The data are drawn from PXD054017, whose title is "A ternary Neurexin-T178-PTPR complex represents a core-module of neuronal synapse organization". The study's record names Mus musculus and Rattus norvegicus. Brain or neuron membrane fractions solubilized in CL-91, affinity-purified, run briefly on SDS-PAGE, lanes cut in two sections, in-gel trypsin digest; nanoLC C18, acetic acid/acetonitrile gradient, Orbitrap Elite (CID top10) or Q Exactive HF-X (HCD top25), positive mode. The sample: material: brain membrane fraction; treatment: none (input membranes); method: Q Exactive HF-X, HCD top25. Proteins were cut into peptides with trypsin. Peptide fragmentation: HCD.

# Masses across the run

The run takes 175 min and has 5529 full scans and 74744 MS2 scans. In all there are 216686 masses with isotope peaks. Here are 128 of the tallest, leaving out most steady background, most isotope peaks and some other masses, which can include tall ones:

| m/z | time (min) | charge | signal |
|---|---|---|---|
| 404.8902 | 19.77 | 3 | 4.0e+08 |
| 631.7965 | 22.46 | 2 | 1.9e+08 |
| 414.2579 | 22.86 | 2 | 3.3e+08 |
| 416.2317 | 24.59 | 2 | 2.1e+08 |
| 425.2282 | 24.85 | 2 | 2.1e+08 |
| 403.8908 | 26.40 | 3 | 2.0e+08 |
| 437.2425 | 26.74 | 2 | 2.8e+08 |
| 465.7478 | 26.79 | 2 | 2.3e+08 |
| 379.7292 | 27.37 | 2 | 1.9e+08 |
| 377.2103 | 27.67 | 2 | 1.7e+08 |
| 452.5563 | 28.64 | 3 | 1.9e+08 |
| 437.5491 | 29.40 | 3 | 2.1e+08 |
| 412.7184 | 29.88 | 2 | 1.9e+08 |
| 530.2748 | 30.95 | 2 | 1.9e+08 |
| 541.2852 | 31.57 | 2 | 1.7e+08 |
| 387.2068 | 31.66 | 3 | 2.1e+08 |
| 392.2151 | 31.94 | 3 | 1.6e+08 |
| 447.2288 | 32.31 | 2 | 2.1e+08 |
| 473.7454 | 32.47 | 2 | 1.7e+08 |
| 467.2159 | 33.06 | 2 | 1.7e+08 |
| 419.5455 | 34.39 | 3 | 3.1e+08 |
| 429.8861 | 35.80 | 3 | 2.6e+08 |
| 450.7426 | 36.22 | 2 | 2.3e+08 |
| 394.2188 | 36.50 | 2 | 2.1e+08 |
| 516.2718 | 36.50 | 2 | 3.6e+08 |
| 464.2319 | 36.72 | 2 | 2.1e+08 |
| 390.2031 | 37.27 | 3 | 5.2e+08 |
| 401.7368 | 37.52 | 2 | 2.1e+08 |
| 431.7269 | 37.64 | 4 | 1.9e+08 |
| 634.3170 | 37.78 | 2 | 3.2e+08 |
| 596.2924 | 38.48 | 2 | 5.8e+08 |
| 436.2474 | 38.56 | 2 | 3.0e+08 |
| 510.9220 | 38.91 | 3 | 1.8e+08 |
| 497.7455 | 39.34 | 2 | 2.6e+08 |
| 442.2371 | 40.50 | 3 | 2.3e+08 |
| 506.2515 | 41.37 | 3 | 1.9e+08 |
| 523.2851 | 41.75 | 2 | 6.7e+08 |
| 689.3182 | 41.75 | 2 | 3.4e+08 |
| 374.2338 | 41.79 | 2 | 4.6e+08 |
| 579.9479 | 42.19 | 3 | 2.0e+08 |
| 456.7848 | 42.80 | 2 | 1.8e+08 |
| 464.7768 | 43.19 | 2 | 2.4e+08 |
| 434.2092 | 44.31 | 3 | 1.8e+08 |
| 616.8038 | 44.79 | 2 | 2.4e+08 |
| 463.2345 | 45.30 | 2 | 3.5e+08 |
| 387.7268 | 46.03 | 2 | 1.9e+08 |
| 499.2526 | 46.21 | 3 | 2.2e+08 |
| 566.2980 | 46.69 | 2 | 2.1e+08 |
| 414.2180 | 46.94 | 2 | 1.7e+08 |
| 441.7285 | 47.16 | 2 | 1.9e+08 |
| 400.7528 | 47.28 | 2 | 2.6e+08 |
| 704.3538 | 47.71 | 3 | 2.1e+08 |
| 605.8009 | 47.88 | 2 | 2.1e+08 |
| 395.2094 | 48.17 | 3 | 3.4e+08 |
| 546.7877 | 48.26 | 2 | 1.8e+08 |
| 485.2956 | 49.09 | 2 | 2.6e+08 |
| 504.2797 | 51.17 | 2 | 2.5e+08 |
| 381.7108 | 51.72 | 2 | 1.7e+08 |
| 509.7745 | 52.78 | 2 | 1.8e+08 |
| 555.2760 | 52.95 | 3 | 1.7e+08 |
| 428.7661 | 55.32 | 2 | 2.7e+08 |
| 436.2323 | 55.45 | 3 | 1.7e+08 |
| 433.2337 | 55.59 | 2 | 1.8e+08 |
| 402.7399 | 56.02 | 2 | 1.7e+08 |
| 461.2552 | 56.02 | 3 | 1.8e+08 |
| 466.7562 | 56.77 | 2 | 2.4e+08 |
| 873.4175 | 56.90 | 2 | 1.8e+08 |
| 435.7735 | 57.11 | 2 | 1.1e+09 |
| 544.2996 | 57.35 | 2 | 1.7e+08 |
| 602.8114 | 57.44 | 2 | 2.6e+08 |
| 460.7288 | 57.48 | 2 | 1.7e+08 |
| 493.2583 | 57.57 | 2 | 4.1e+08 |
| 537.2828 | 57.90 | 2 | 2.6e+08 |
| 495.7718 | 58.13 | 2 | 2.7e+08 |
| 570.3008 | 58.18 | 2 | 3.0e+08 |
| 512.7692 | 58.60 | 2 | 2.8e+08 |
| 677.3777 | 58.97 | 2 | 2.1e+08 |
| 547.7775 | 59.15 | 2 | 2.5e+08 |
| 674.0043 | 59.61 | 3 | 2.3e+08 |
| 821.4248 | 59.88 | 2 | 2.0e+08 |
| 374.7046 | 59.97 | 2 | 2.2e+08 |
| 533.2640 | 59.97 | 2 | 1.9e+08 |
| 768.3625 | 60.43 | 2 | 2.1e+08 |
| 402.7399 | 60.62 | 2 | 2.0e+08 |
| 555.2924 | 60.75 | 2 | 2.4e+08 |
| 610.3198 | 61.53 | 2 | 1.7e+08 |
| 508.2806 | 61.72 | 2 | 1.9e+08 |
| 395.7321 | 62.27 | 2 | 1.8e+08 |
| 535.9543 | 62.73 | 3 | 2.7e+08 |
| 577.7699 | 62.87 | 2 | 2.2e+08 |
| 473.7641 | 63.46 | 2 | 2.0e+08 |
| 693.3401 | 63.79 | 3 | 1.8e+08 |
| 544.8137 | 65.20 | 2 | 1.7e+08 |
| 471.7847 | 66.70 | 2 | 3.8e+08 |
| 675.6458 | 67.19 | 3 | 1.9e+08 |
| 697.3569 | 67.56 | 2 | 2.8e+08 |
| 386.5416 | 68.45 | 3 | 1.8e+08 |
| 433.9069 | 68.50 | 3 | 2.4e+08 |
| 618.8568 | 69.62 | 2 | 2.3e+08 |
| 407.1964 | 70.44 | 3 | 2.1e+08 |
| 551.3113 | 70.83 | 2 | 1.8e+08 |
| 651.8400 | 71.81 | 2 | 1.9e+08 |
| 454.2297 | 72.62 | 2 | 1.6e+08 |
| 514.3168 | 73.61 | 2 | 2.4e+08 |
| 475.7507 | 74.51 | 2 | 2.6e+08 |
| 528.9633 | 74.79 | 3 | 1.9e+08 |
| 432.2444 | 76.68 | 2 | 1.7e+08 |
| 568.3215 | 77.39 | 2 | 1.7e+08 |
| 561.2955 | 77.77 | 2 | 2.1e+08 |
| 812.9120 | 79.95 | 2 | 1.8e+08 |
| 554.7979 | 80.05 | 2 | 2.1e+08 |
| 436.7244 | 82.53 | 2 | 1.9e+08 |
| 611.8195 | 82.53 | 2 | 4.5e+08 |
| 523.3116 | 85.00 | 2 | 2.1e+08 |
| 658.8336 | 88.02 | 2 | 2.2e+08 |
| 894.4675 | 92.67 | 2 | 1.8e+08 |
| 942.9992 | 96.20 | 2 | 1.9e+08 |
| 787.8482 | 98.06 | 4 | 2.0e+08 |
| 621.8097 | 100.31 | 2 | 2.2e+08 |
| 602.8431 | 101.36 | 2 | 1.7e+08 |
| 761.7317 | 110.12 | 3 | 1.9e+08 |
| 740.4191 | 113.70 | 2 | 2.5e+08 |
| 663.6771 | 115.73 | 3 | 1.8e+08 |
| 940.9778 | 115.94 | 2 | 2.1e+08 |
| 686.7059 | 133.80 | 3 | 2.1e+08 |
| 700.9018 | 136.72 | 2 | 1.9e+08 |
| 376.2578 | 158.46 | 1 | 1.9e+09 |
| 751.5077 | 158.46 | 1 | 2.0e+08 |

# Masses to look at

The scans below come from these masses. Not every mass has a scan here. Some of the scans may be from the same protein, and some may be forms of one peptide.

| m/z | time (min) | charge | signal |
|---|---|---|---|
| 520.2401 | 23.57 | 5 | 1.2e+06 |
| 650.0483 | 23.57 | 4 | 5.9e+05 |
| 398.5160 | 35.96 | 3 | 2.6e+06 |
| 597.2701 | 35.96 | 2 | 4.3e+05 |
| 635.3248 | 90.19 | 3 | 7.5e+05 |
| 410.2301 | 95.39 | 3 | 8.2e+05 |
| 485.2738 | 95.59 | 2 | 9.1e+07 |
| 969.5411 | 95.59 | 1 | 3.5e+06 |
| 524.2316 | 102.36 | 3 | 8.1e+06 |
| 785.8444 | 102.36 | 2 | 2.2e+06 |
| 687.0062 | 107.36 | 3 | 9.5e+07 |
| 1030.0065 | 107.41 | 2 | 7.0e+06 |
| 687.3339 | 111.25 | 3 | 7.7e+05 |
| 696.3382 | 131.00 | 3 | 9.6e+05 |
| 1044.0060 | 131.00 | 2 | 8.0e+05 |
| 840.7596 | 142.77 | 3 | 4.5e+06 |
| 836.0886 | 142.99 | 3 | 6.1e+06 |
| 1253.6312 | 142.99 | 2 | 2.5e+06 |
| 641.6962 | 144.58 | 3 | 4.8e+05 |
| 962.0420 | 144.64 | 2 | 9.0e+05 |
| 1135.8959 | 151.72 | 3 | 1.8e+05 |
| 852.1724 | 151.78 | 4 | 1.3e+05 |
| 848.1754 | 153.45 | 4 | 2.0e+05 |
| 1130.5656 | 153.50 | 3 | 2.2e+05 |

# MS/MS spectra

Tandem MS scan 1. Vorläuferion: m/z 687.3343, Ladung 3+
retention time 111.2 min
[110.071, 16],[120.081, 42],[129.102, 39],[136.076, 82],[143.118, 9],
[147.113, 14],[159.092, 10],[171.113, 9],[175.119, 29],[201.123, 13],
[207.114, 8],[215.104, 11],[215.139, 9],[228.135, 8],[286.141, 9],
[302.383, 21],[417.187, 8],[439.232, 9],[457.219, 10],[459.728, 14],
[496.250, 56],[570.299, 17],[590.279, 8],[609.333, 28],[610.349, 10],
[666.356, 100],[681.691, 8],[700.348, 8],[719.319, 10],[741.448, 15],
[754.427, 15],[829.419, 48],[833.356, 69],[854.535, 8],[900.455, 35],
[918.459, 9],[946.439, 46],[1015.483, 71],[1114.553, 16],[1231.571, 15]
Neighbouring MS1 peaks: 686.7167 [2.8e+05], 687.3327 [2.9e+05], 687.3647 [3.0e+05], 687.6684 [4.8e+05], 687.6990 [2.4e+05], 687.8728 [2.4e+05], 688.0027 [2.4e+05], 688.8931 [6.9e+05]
Fragment ions: 110.07 [immonium H], 120.08 [immonium F], 136.08 [immonium Y], 143.12 [int(GI-CO)], 171.11 [int(GI)], 175.12 [y1], 215.10 [int(VD)], 228.14 [int(NI)], 286.14 [int(VDA)], 439.23 [y3], 496.25 [y4], 609.33 [y5], 666.36 [y6], 719.32 [b6], 829.42 [y7], 833.36 [b7], 900.46 [y8], 946.44 [b8], 1015.48 [y9], 1114.55 [y10], 1231.57 [b11]
ID: FTHGFQ[Deamidated]NIVDAYGIGTYR [55%] / FTHGFQN[Deamidated]IVDAYGIGTYR [40%]
Positional isomers that this scan does not fully resolve.

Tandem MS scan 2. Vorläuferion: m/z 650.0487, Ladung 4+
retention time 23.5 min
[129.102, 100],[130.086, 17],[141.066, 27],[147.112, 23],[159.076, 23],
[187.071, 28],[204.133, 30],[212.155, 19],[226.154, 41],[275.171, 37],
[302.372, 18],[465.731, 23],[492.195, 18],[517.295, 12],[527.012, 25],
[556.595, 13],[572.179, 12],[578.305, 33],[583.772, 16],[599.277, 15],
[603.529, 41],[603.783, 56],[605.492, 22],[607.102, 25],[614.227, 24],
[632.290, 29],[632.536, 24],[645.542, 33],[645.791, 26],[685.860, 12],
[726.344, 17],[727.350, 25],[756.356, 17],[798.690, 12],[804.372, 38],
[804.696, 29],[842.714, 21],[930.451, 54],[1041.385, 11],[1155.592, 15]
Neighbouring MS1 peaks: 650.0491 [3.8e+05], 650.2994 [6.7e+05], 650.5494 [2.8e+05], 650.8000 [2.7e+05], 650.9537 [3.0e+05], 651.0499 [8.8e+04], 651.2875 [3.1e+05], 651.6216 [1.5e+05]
Fragment ions: 129.10 [y1-H2O], 130.09 [y1-NH3], 147.11 [y1], 159.08 [a2], 187.07 [b2], 204.13 [y2], 226.15 [int(KP)], 275.17 [y3], 465.73 [y9^2], 492.20 [b9^2], 517.30 [y5], 578.31 [y11^2], 603.53 [y22^4], 603.78 [y22^4 iso1], 614.23 [b11^2], 632.29 [y23^4], 632.54 [y23^4 iso1], 645.54 [precursor-H2O^4], 645.79 [precursor-NH3^4], 685.86 [y13^2], 756.36 [y20^3], 798.69 [b22^3], 804.37 [y22^3], 804.70 [y22^3 iso1], 842.71 [y23^3], 930.45 [y9], 1155.59 [y11]
ID: ADGSHREDDEDSKPKPNSDLEAGK [90%]

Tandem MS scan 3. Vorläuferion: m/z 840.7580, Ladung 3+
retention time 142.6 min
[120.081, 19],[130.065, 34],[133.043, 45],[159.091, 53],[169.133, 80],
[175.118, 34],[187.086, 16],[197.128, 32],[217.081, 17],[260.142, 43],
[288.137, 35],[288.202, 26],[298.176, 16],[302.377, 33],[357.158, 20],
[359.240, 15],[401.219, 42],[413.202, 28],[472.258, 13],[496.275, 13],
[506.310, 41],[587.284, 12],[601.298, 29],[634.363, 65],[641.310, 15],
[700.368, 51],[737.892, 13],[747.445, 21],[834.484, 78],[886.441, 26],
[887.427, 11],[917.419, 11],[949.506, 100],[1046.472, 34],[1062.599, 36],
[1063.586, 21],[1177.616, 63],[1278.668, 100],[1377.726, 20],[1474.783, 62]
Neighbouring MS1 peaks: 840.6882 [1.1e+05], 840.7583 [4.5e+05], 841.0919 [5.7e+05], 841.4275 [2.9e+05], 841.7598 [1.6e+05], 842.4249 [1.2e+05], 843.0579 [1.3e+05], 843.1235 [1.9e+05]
Fragment ions: 120.08 [immonium F], 133.04 [immonium C(cam)], 159.09 [immonium W], 169.13 [int(PV-CO)], 175.12 [y1], 197.13 [int(PV)], 217.08 [int(TD)], 260.14 [a2], 288.14 [b2], 288.20 [y2], 298.18 [int(PVT)], 357.16 [int(C[Carbamidomethyl]PV)], 359.24 [y3], 401.22 [b3], 413.20 [int(PVTD)], 472.26 [b4], 506.31 [y4], 601.30 [b5], 634.36 [y5], 641.31 [int(PVTDLD)], 700.37 [b6], 737.89 [y13^2], 747.45 [y6], 834.48 [y7], 886.44 [b7], 949.51 [y8], 1046.47 [b8], 1062.60 [y9], 1063.59 [y9 iso1], 1177.62 [y10], 1278.67 [y11], 1377.73 [y12], 1474.78 [y13]
ID: C[Propionamide]LIAEVWC[Carbamidomethyl]PVTDLDSIQFALR [75%]

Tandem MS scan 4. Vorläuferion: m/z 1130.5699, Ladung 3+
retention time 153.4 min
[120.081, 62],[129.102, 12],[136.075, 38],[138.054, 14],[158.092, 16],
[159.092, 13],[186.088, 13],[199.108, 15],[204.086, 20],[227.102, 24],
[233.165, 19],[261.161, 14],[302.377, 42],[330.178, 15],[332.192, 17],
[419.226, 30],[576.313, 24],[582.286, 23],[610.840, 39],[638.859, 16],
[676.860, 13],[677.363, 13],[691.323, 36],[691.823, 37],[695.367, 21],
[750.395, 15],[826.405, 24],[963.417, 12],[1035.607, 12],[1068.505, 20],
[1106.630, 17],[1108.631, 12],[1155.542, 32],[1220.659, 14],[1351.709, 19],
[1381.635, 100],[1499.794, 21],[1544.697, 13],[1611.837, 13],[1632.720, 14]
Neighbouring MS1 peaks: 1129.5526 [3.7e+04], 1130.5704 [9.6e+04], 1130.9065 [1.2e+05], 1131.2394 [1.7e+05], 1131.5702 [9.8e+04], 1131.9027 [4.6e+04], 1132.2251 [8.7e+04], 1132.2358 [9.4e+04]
Fragment ions: 120.08 [immonium F], 129.10 [y1-H2O], 136.08 [immonium Y], 158.09 [a2], 186.09 [b2], 199.11 [int(PE-CO)], 227.10 [int(PE)], 233.17 [int(FI-CO)], 261.16 [int(FI)], 332.19 [y3], 419.23 [y4], 582.29 [y5], 610.84 [b11^2], 677.36 [y6-H2O], 691.32 [y13^2], 691.82 [y13^2 iso1], 695.37 [y6], 826.41 [y7], 1068.51 [y10], 1106.63 [b10], 1155.54 [y11], 1220.66 [b11], 1351.71 [b12], 1381.64 [y13], 1544.70 [y14]
ID: NAPSLLIHFINMFLFSYPESGNAMLYSGQK [90%]

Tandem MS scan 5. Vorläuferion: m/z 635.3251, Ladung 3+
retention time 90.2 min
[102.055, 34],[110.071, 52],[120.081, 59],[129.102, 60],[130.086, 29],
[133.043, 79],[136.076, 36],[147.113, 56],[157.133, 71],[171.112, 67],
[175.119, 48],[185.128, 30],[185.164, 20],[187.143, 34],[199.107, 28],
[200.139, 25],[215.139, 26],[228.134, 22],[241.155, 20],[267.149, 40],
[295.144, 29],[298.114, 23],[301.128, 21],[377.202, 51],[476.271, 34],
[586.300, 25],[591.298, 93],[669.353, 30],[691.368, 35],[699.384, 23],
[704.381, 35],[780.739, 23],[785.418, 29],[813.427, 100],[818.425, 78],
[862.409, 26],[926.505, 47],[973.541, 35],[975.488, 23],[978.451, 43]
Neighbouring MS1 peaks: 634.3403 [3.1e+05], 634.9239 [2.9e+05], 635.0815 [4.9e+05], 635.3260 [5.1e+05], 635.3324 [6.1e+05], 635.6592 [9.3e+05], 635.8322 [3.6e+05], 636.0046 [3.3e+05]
Fragment ions: 110.07 [immonium H], 129.10 [y1-H2O], 130.09 [y1-NH3], 133.04 [immonium C(cam)], 136.08 [immonium Y], 147.11 [y1], 157.13 [a2], 185.13 [b2], 187.14 [int(TL-CO)], 200.14 [int(LN-CO)], 215.14 [int(TL)], 228.13 [int(LN)], 301.13 [int(YH)], 377.20 [y3], 476.27 [y4], 586.30 [b5], 591.30 [y5], 699.38 [b6], 704.38 [y6], 785.42 [a7], 813.43 [b7], 818.43 [y7], 926.51 [b8], 978.45 [y8]
ID: AIYHTLNLC[Carbamidomethyl]NIDVTQ[Deamidated]K [98%]

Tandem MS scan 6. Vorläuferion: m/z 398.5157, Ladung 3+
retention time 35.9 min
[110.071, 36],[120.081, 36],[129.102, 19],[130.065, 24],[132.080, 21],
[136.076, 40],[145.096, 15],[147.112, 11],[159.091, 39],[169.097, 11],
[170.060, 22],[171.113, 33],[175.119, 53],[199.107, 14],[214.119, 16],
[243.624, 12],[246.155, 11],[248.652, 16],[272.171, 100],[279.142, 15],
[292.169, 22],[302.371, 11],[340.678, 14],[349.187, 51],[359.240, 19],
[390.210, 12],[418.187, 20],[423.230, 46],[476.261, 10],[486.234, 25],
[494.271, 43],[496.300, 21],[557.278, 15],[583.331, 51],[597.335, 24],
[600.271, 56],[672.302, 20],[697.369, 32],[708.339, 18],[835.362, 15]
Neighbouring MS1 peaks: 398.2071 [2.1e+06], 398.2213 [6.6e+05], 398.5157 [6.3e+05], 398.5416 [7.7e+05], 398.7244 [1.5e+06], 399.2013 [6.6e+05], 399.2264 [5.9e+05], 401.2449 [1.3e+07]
Fragment ions: 110.07 [immonium H], 136.08 [immonium Y], 159.09 [immonium W], 175.12 [y1], 243.62 [y4^2], 279.14 [y5^2], 418.19 [y7^2], 557.28 [y5], 672.30 [y6], 835.36 [y7]
ID: WTAYDAHSSR [99%]

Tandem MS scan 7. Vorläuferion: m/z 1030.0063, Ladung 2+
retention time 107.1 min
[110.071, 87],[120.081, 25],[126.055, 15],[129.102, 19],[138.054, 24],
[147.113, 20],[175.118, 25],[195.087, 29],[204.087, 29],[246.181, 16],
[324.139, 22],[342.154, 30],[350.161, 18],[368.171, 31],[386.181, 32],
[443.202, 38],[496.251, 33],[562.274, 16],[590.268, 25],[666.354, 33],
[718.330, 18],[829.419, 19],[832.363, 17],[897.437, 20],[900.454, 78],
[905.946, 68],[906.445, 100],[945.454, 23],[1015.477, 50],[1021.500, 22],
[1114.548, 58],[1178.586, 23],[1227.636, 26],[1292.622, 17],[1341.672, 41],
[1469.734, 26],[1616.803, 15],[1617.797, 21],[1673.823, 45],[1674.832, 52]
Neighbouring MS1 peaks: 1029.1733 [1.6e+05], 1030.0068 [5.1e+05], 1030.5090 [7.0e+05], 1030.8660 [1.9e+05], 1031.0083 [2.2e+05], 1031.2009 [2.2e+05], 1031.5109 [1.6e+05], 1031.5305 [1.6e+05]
Fragment ions: 110.07 [immonium H], 120.08 [immonium F], 175.12 [y1], 195.09 [int(HG)], 342.15 [int(HGF)], 368.17 [b3-H2O], 386.18 [b3], 443.20 [b4], 496.25 [y4], 562.27 [a5], 590.27 [b5], 666.35 [y6], 718.33 [b6], 829.42 [y7], 832.36 [b7], 897.44 [y16-NH3^2], 900.45 [y8], 905.95 [y16^2], 906.45 [y16^2 iso1], 945.45 [b8], 1015.48 [y9], 1021.50 [precursor-NH3^2], 1114.55 [y10], 1227.64 [y11], 1341.67 [y12], 1469.73 [y13], 1616.80 [y14], 1617.80 [y14 iso1], 1673.82 [y15], 1674.83 [y15 iso1]
ID: FTHGFQNIVDAYGIGTYR [99%]

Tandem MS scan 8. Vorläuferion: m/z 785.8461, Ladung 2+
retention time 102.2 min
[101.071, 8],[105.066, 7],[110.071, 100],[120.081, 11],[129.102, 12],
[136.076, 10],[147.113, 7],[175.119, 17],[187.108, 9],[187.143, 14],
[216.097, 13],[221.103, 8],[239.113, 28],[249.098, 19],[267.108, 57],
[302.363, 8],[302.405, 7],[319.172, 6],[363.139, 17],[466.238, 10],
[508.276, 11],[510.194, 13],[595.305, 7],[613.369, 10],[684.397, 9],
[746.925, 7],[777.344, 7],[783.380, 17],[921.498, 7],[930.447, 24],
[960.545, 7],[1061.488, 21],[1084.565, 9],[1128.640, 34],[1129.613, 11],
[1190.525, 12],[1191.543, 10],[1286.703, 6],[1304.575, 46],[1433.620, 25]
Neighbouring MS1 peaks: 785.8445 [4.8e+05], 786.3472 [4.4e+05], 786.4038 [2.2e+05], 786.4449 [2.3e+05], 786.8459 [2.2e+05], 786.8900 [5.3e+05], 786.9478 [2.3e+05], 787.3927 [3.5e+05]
Fragment ions: 110.07 [immonium H], 120.08 [immonium F], 175.12 [y1], 239.11 [a2], 249.10 [b2-H2O], 267.11 [b2], 319.17 [y3], 363.14 [b3-H2O], 466.24 [y4], 510.19 [b4], 783.38 [y7], 930.45 [y8], 1061.49 [y9], 1190.53 [y10], 1191.54 [y10 iso1], 1304.58 [y11], 1433.62 [y12]
ID: HENEMFSMVFSGR [99%]

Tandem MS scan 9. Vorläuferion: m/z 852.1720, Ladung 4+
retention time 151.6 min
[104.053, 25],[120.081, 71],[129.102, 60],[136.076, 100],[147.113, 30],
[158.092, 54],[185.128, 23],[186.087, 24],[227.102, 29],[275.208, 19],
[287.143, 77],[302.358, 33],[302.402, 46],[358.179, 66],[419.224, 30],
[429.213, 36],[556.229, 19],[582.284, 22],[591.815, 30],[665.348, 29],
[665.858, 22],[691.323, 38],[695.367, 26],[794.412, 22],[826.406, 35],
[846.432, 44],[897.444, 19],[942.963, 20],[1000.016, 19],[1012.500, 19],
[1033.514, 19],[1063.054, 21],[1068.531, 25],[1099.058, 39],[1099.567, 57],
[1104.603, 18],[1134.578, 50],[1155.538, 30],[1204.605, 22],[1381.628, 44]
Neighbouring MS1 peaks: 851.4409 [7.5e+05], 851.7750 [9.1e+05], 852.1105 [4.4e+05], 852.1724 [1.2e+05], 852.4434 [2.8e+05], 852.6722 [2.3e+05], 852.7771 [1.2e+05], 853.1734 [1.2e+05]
Compared with scan 4, this peptide measures about 15.97 Da heavier. The peaks in common include that scan's b2, y4, y5, y6, y7, y11, y13 and y13^2.
Fragment ions: 104.05 [immonium M], 120.08 [immonium F], 129.10 [y1-H2O], 136.08 [immonium Y], 147.11 [y1], 158.09 [a2], 186.09 [b2], 227.10 [int(PE)], 419.22 [y4], 556.23 [int(PESGNA)], 582.28 [y5], 691.32 [y13^2], 695.37 [y6], 826.41 [y7], 897.44 [y8], 1155.54 [y11], 1381.63 [y13]
ID: NAPSLLIHFINM[Oxidation]FLFSYPESGNAMLYSGQK [90%]

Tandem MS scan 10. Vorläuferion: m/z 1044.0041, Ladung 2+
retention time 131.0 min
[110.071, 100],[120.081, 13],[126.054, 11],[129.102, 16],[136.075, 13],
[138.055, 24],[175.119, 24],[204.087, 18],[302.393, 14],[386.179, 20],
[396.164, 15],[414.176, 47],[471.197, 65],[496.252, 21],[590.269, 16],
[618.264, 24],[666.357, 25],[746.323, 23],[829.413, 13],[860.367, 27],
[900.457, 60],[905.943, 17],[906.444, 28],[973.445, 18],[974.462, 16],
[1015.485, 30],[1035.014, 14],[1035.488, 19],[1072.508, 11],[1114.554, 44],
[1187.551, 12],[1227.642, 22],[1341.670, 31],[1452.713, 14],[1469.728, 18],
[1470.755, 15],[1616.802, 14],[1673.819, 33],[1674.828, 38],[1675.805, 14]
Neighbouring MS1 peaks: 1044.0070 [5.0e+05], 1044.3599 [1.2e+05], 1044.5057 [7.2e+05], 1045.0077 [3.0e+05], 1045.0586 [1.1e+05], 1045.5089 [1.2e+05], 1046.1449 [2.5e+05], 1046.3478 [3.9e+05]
Compared with scan 7, the neutral mass is about 28.00 Da heavier. The peaks in common include that scan's y9, y10, y11, y12, y13, y14, y15 and y16^2. Shifted by that mass: scan 7's b3 to 414.18, b4 to 471.20, b5 to 618.26, b6 to 746.32, b7 to 860.37.
Fragment ions: 110.07 [immonium H], 120.08 [immonium F], 136.08 [immonium Y], 175.12 [y1], 386.18 [a3], 396.16 [b3-H2O], 414.18 [b3], 471.20 [b4], 496.25 [y4], 590.27 [a5], 618.26 [b5], 666.36 [y6], 746.32 [b6], 829.41 [y7], 860.37 [b7], 900.46 [y8], 905.94 [y16^2], 906.44 [y16^2 iso1], 973.45 [b8], 974.46 [b8 iso1], 1015.49 [y9], 1035.49 [precursor-NH3^2], 1072.51 [b9], 1114.55 [y10], 1187.55 [b10], 1227.64 [y11], 1341.67 [y12], 1452.71 [y13-NH3], 1469.73 [y13], 1470.76 [y13 iso1], 1616.80 [y14], 1673.82 [y15], 1674.83 [y15 iso1], 1675.81 [y15 iso2]
ID: [Formyl]-FTHGFQNIVDAYGIGTYR [85%]

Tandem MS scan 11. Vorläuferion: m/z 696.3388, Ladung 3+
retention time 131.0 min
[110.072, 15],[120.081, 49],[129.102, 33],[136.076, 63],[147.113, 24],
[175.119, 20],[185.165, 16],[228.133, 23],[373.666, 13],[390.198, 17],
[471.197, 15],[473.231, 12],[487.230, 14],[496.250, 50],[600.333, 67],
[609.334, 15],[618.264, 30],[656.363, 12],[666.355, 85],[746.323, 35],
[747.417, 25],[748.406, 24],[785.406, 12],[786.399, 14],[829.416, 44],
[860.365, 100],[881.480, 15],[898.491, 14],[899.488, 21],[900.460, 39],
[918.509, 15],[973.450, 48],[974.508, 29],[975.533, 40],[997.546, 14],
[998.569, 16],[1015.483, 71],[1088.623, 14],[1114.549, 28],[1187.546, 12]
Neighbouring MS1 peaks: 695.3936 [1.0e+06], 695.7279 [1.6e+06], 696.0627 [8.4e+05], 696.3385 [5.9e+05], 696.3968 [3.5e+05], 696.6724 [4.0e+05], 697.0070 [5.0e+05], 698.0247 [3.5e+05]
Same neutral mass as scan 10, at another charge and at about the same time. Recurring here: that scan's b10, y1, y4, y6, y7, y8, y9 and y10.
Fragment ions: 110.07 [immonium H], 120.08 [immonium F], 136.08 [immonium Y], 175.12 [y1], 228.13 [int(NI)], 373.67 [b6^2], 471.20 [b4], 487.23 [b8^2], 496.25 [y4], 609.33 [y5], 618.26 [b5], 666.36 [y6], 746.32 [b6], 829.42 [y7], 860.37 [b7], 900.46 [y8], 973.45 [b8], 1015.48 [y9], 1114.55 [y10], 1187.55 [b10]
ID: [Formyl]-FTHGFQNIVDAYGIGTYR [55%] / FT[Formyl]HGFQNIVDAYGIGTYR [20%]
Positional isomers that this scan does not fully resolve.

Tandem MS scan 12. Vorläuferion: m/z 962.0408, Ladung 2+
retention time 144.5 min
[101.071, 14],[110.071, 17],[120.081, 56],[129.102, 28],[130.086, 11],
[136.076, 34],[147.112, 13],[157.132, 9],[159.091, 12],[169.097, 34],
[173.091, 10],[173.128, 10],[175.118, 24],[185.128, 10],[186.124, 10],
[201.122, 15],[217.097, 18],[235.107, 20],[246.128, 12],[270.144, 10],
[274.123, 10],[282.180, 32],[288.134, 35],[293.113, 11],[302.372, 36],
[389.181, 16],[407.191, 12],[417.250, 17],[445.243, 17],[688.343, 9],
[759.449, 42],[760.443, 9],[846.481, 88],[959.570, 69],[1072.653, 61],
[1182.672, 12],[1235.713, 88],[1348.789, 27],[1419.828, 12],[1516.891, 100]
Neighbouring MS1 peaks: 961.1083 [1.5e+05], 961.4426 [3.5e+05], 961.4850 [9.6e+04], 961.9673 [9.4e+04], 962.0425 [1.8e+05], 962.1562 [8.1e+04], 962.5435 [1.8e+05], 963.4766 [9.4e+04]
Fragment ions: 120.08 [immonium F], 136.08 [immonium Y], 157.13 [int(AL-CO)], 169.10 [int(PA)], 173.09 [int(AT)], 173.13 [int(LS-CO)], 175.12 [y1], 185.13 [int(AL)], 201.12 [int(LS)], 217.10 [b2-H2O], 235.11 [b2], 270.14 [int(ATP)], 282.18 [int(PAL)], 288.13 [b3-H2O], 389.18 [b4-H2O], 407.19 [b4], 445.24 [int(PALY)], 759.45 [y6], 760.44 [y6 iso1], 846.48 [y7], 959.57 [y8], 1072.65 [y9], 1235.71 [y10], 1348.79 [y11], 1419.83 [y12], 1516.89 [y13]
ID: FSATPALYILSPFNLIR [99%]

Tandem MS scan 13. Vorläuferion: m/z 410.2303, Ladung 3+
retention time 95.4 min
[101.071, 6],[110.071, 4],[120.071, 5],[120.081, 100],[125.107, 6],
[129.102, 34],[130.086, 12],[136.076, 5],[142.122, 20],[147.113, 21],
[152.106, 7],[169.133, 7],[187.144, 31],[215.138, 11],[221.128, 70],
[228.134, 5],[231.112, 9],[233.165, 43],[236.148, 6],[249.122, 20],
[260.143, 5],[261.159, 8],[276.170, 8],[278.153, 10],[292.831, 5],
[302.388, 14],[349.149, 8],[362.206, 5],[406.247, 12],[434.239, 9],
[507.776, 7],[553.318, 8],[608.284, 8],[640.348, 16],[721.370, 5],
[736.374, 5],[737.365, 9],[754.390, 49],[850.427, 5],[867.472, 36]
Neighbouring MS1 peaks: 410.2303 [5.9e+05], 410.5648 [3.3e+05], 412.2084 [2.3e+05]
Fragment ions: 120.08 [immonium F], 129.10 [y1-H2O], 130.09 [y1-NH3], 147.11 [y1], 187.14 [a2], 215.14 [b2], 221.13 [int(TF-CO)], 228.13 [int(LN)], 231.11 [int(TF-H2O)], 233.17 [int(FL-CO)], 249.12 [int(TF)], 260.14 [y2-H2O], 261.16 [int(FL)], 276.17 [int(FK)], 278.15 [y2], 349.15 [int(NSF)], 362.21 [b3], 406.25 [y3], 434.24 [y7^2], 507.78 [y8^2], 553.32 [y4], 640.35 [y5], 736.37 [y6-H2O], 737.37 [y6-NH3], 754.39 [y6], 867.47 [y7]
ID: LTFLNSFKMK [99%]

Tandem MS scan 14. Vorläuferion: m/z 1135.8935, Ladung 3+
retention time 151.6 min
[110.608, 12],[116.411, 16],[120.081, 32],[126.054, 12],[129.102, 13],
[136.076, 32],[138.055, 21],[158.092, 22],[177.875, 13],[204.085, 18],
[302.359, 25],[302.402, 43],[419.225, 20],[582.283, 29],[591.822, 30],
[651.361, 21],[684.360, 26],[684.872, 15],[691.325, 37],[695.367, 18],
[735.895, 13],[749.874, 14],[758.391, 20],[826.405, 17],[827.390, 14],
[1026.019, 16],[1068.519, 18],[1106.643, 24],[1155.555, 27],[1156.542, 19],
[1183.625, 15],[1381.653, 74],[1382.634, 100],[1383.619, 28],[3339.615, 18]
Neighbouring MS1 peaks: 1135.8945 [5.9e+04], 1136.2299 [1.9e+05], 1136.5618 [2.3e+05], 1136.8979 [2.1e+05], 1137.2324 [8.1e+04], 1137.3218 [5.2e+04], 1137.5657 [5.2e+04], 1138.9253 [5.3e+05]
Same neutral mass as scan 9, at another charge and at about the same time. Shared peaks include scan 9's y4, y5, y6, y7, y11, y13 and y13^2.
Fragment ions: 120.08 [immonium F], 129.10 [y1-H2O], 136.08 [immonium Y], 158.09 [a2], 419.23 [y4], 582.28 [y5], 684.36 [b12^2], 684.87 [b12^2 iso1], 691.33 [y13^2], 695.37 [y6], 826.41 [y7], 1068.52 [y10], 1106.64 [b10], 1155.56 [y11], 1156.54 [y11 iso1], 1381.65 [y13], 1382.63 [y13 iso1], 1383.62 [y13 iso2]
ID: NAPSLLIHFINM[Oxidation]FLFSYPESGNAMLYSGQK [90%]

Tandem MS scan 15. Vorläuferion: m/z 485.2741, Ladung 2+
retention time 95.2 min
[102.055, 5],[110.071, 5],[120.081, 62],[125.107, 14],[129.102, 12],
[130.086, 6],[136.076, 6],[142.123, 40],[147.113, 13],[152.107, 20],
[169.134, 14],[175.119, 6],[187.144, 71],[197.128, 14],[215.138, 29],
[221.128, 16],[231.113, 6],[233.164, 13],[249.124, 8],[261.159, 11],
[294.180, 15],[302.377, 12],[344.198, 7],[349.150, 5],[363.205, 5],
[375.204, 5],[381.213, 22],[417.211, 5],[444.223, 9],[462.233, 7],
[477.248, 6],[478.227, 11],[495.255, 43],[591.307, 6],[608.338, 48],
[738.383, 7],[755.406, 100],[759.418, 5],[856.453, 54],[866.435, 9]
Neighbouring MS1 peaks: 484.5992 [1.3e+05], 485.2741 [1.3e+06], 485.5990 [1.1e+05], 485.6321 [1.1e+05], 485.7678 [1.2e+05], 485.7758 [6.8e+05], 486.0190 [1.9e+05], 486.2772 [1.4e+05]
Against scan 13, the neutral mass is about 259.14 Da lighter. The peaks in common include scan 13's b2 and y1. Shifted by that mass: that scan's y4 to 294.18 (y2 here), y5 to 381.21 (y3 here), y6 to 495.26 (y4 here), y7 to 608.34 (y5 here).
Fragment ions: 120.08 [immonium F], 129.10 [y1-H2O], 130.09 [y1-NH3], 147.11 [y1], 187.14 [a2], 197.13 [b2-H2O], 215.14 [b2], 221.13 [int(TF-CO)], 231.11 [int(TF-H2O)], 233.16 [int(FL-CO)], 249.12 [int(TF)], 261.16 [int(FL)], 294.18 [y2], 344.20 [b3-H2O], 349.15 [int(NSF)], 363.21 [y3-H2O], 375.20 [int(FLN)], 381.21 [y3], 462.23 [int(FLNS)], 477.25 [y4-H2O], 478.23 [y4-NH3], 495.26 [y4], 591.31 [y5-NH3], 608.34 [y5], 738.38 [y6-NH3], 755.41 [y6], 856.45 [y7]
ID: LTFLNSFK [99%]

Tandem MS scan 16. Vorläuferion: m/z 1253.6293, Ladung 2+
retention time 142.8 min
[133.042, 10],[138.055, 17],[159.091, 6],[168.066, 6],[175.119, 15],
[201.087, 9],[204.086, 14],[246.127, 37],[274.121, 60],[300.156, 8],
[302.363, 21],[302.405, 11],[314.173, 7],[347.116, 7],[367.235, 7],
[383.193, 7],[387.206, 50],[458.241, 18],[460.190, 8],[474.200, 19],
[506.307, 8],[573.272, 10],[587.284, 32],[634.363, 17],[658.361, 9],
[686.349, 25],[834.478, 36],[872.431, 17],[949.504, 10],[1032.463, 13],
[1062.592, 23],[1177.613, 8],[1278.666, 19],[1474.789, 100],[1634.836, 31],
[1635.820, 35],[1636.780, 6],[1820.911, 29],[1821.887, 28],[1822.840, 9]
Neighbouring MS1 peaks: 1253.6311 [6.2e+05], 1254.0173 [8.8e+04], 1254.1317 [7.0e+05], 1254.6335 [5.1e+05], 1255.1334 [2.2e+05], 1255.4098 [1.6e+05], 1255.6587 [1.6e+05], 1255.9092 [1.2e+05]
Fragment ions: 133.04 [a1], 159.09 [immonium W], 175.12 [y1], 201.09 [int(AE)], 246.13 [a2], 274.12 [b2], 300.16 [int(AEV)], 314.17 [int(IAE)], 347.12 [int(WC[Carbamidomethyl])], 387.21 [b3], 458.24 [b4], 506.31 [y4], 587.28 [b5], 634.36 [y5], 658.36 [a6], 686.35 [b6], 834.48 [y7], 872.43 [b7], 949.50 [y8], 1032.46 [b8], 1062.59 [y9], 1177.61 [y10], 1278.67 [y11], 1474.79 [y13], 1820.91 [y15], 1821.89 [y15 iso1]
ID: C[Carbamidomethyl]LIAEVWC[Carbamidomethyl]PVTDLDSIQFALR [99%]

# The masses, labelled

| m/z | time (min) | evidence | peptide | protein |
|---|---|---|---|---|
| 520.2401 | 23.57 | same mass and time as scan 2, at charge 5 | ADGSHREDDEDSKPKPNSDLEAGK | Scn8a |
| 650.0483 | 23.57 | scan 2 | ADGSHREDDEDSKPKPNSDLEAGK | Scn8a |
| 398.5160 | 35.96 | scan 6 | WTAYDAHSSR | Atp6v0a1 |
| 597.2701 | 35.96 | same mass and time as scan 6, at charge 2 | WTAYDAHSSR | Atp6v0a1 |
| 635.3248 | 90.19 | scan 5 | AIYHTLNLC[Carbamidomethyl]NIDVTQ[Deamidated]K | Atp6v0a1 |
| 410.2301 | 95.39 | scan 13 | LTFLNSFKMK | Atp6v0a1 (or a close relative) |
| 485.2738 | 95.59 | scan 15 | LTFLNSFK | Atp6v0a1 (or a close relative) |
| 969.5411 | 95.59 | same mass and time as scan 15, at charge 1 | LTFLNSFK | Atp6v0a1 (or a close relative) |
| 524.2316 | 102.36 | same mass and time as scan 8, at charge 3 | HENEMFSMVFSGR | Atp6v0a1 |
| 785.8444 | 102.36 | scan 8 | HENEMFSMVFSGR | Atp6v0a1 |
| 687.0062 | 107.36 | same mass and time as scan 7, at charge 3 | FTHGFQNIVDAYGIGTYR | Atp6v0a1 |
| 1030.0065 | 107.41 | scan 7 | FTHGFQNIVDAYGIGTYR | Atp6v0a1 |
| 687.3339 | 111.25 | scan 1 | FTHGFQ[Deamidated]NIVDAYGIGTYR (site uncertain) | Atp6v0a1 |
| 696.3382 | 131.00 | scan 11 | [Formyl]-FTHGFQNIVDAYGIGTYR (uncertain) | Atp6v0a1, if the peptide is right |
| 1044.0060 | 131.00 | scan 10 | [Formyl]-FTHGFQNIVDAYGIGTYR | Atp6v0a1 |
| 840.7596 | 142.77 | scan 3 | C[Propionamide]LIAEVWC[Carbamidomethyl]PVTDLDSIQFALR (uncertain) | Atp6v0a1, if the peptide is right |
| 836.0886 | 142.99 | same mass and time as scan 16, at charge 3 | C[Carbamidomethyl]LIAEVWC[Carbamidomethyl]PVTDLDSIQFALR | Atp6v0a1 |
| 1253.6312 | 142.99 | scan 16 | C[Carbamidomethyl]LIAEVWC[Carbamidomethyl]PVTDLDSIQFALR | Atp6v0a1 |
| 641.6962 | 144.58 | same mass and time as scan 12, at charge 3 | FSATPALYILSPFNLIR | Scn8a |
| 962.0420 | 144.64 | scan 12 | FSATPALYILSPFNLIR | Scn8a |
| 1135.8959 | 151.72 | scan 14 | NAPSLLIHFINM[Oxidation]FLFSYPESGNAMLYSGQK | Atp6v0a1 |
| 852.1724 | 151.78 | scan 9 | NAPSLLIHFINM[Oxidation]FLFSYPESGNAMLYSGQK | Atp6v0a1 |
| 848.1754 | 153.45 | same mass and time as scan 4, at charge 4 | NAPSLLIHFINMFLFSYPESGNAMLYSGQK | Atp6v0a1 |
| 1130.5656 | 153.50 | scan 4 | NAPSLLIHFINMFLFSYPESGNAMLYSGQK | Atp6v0a1 |

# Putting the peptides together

- Scans 1, 4, 5, 6, 7, 8, 9, 10, 13, 14, 15 and 16: 8 peptides of V-type proton ATPase 116 kDa subunit a 1 (Atp6v0a1, Q9Z1G4). These scans cover residues 309-345, 377-394, 442-454, 537-546 and 602-641 of its 839 residues. 2 of the peptides could also come from a close relative. Scans 3 and 11 may belong here too.
- Scans 2 and 12: 2 peptides of Sodium channel protein type 8 subunit alpha (Scn8a, Q9WTU3). These scans cover residues 40-63 and 106-122 of its 1978 residues.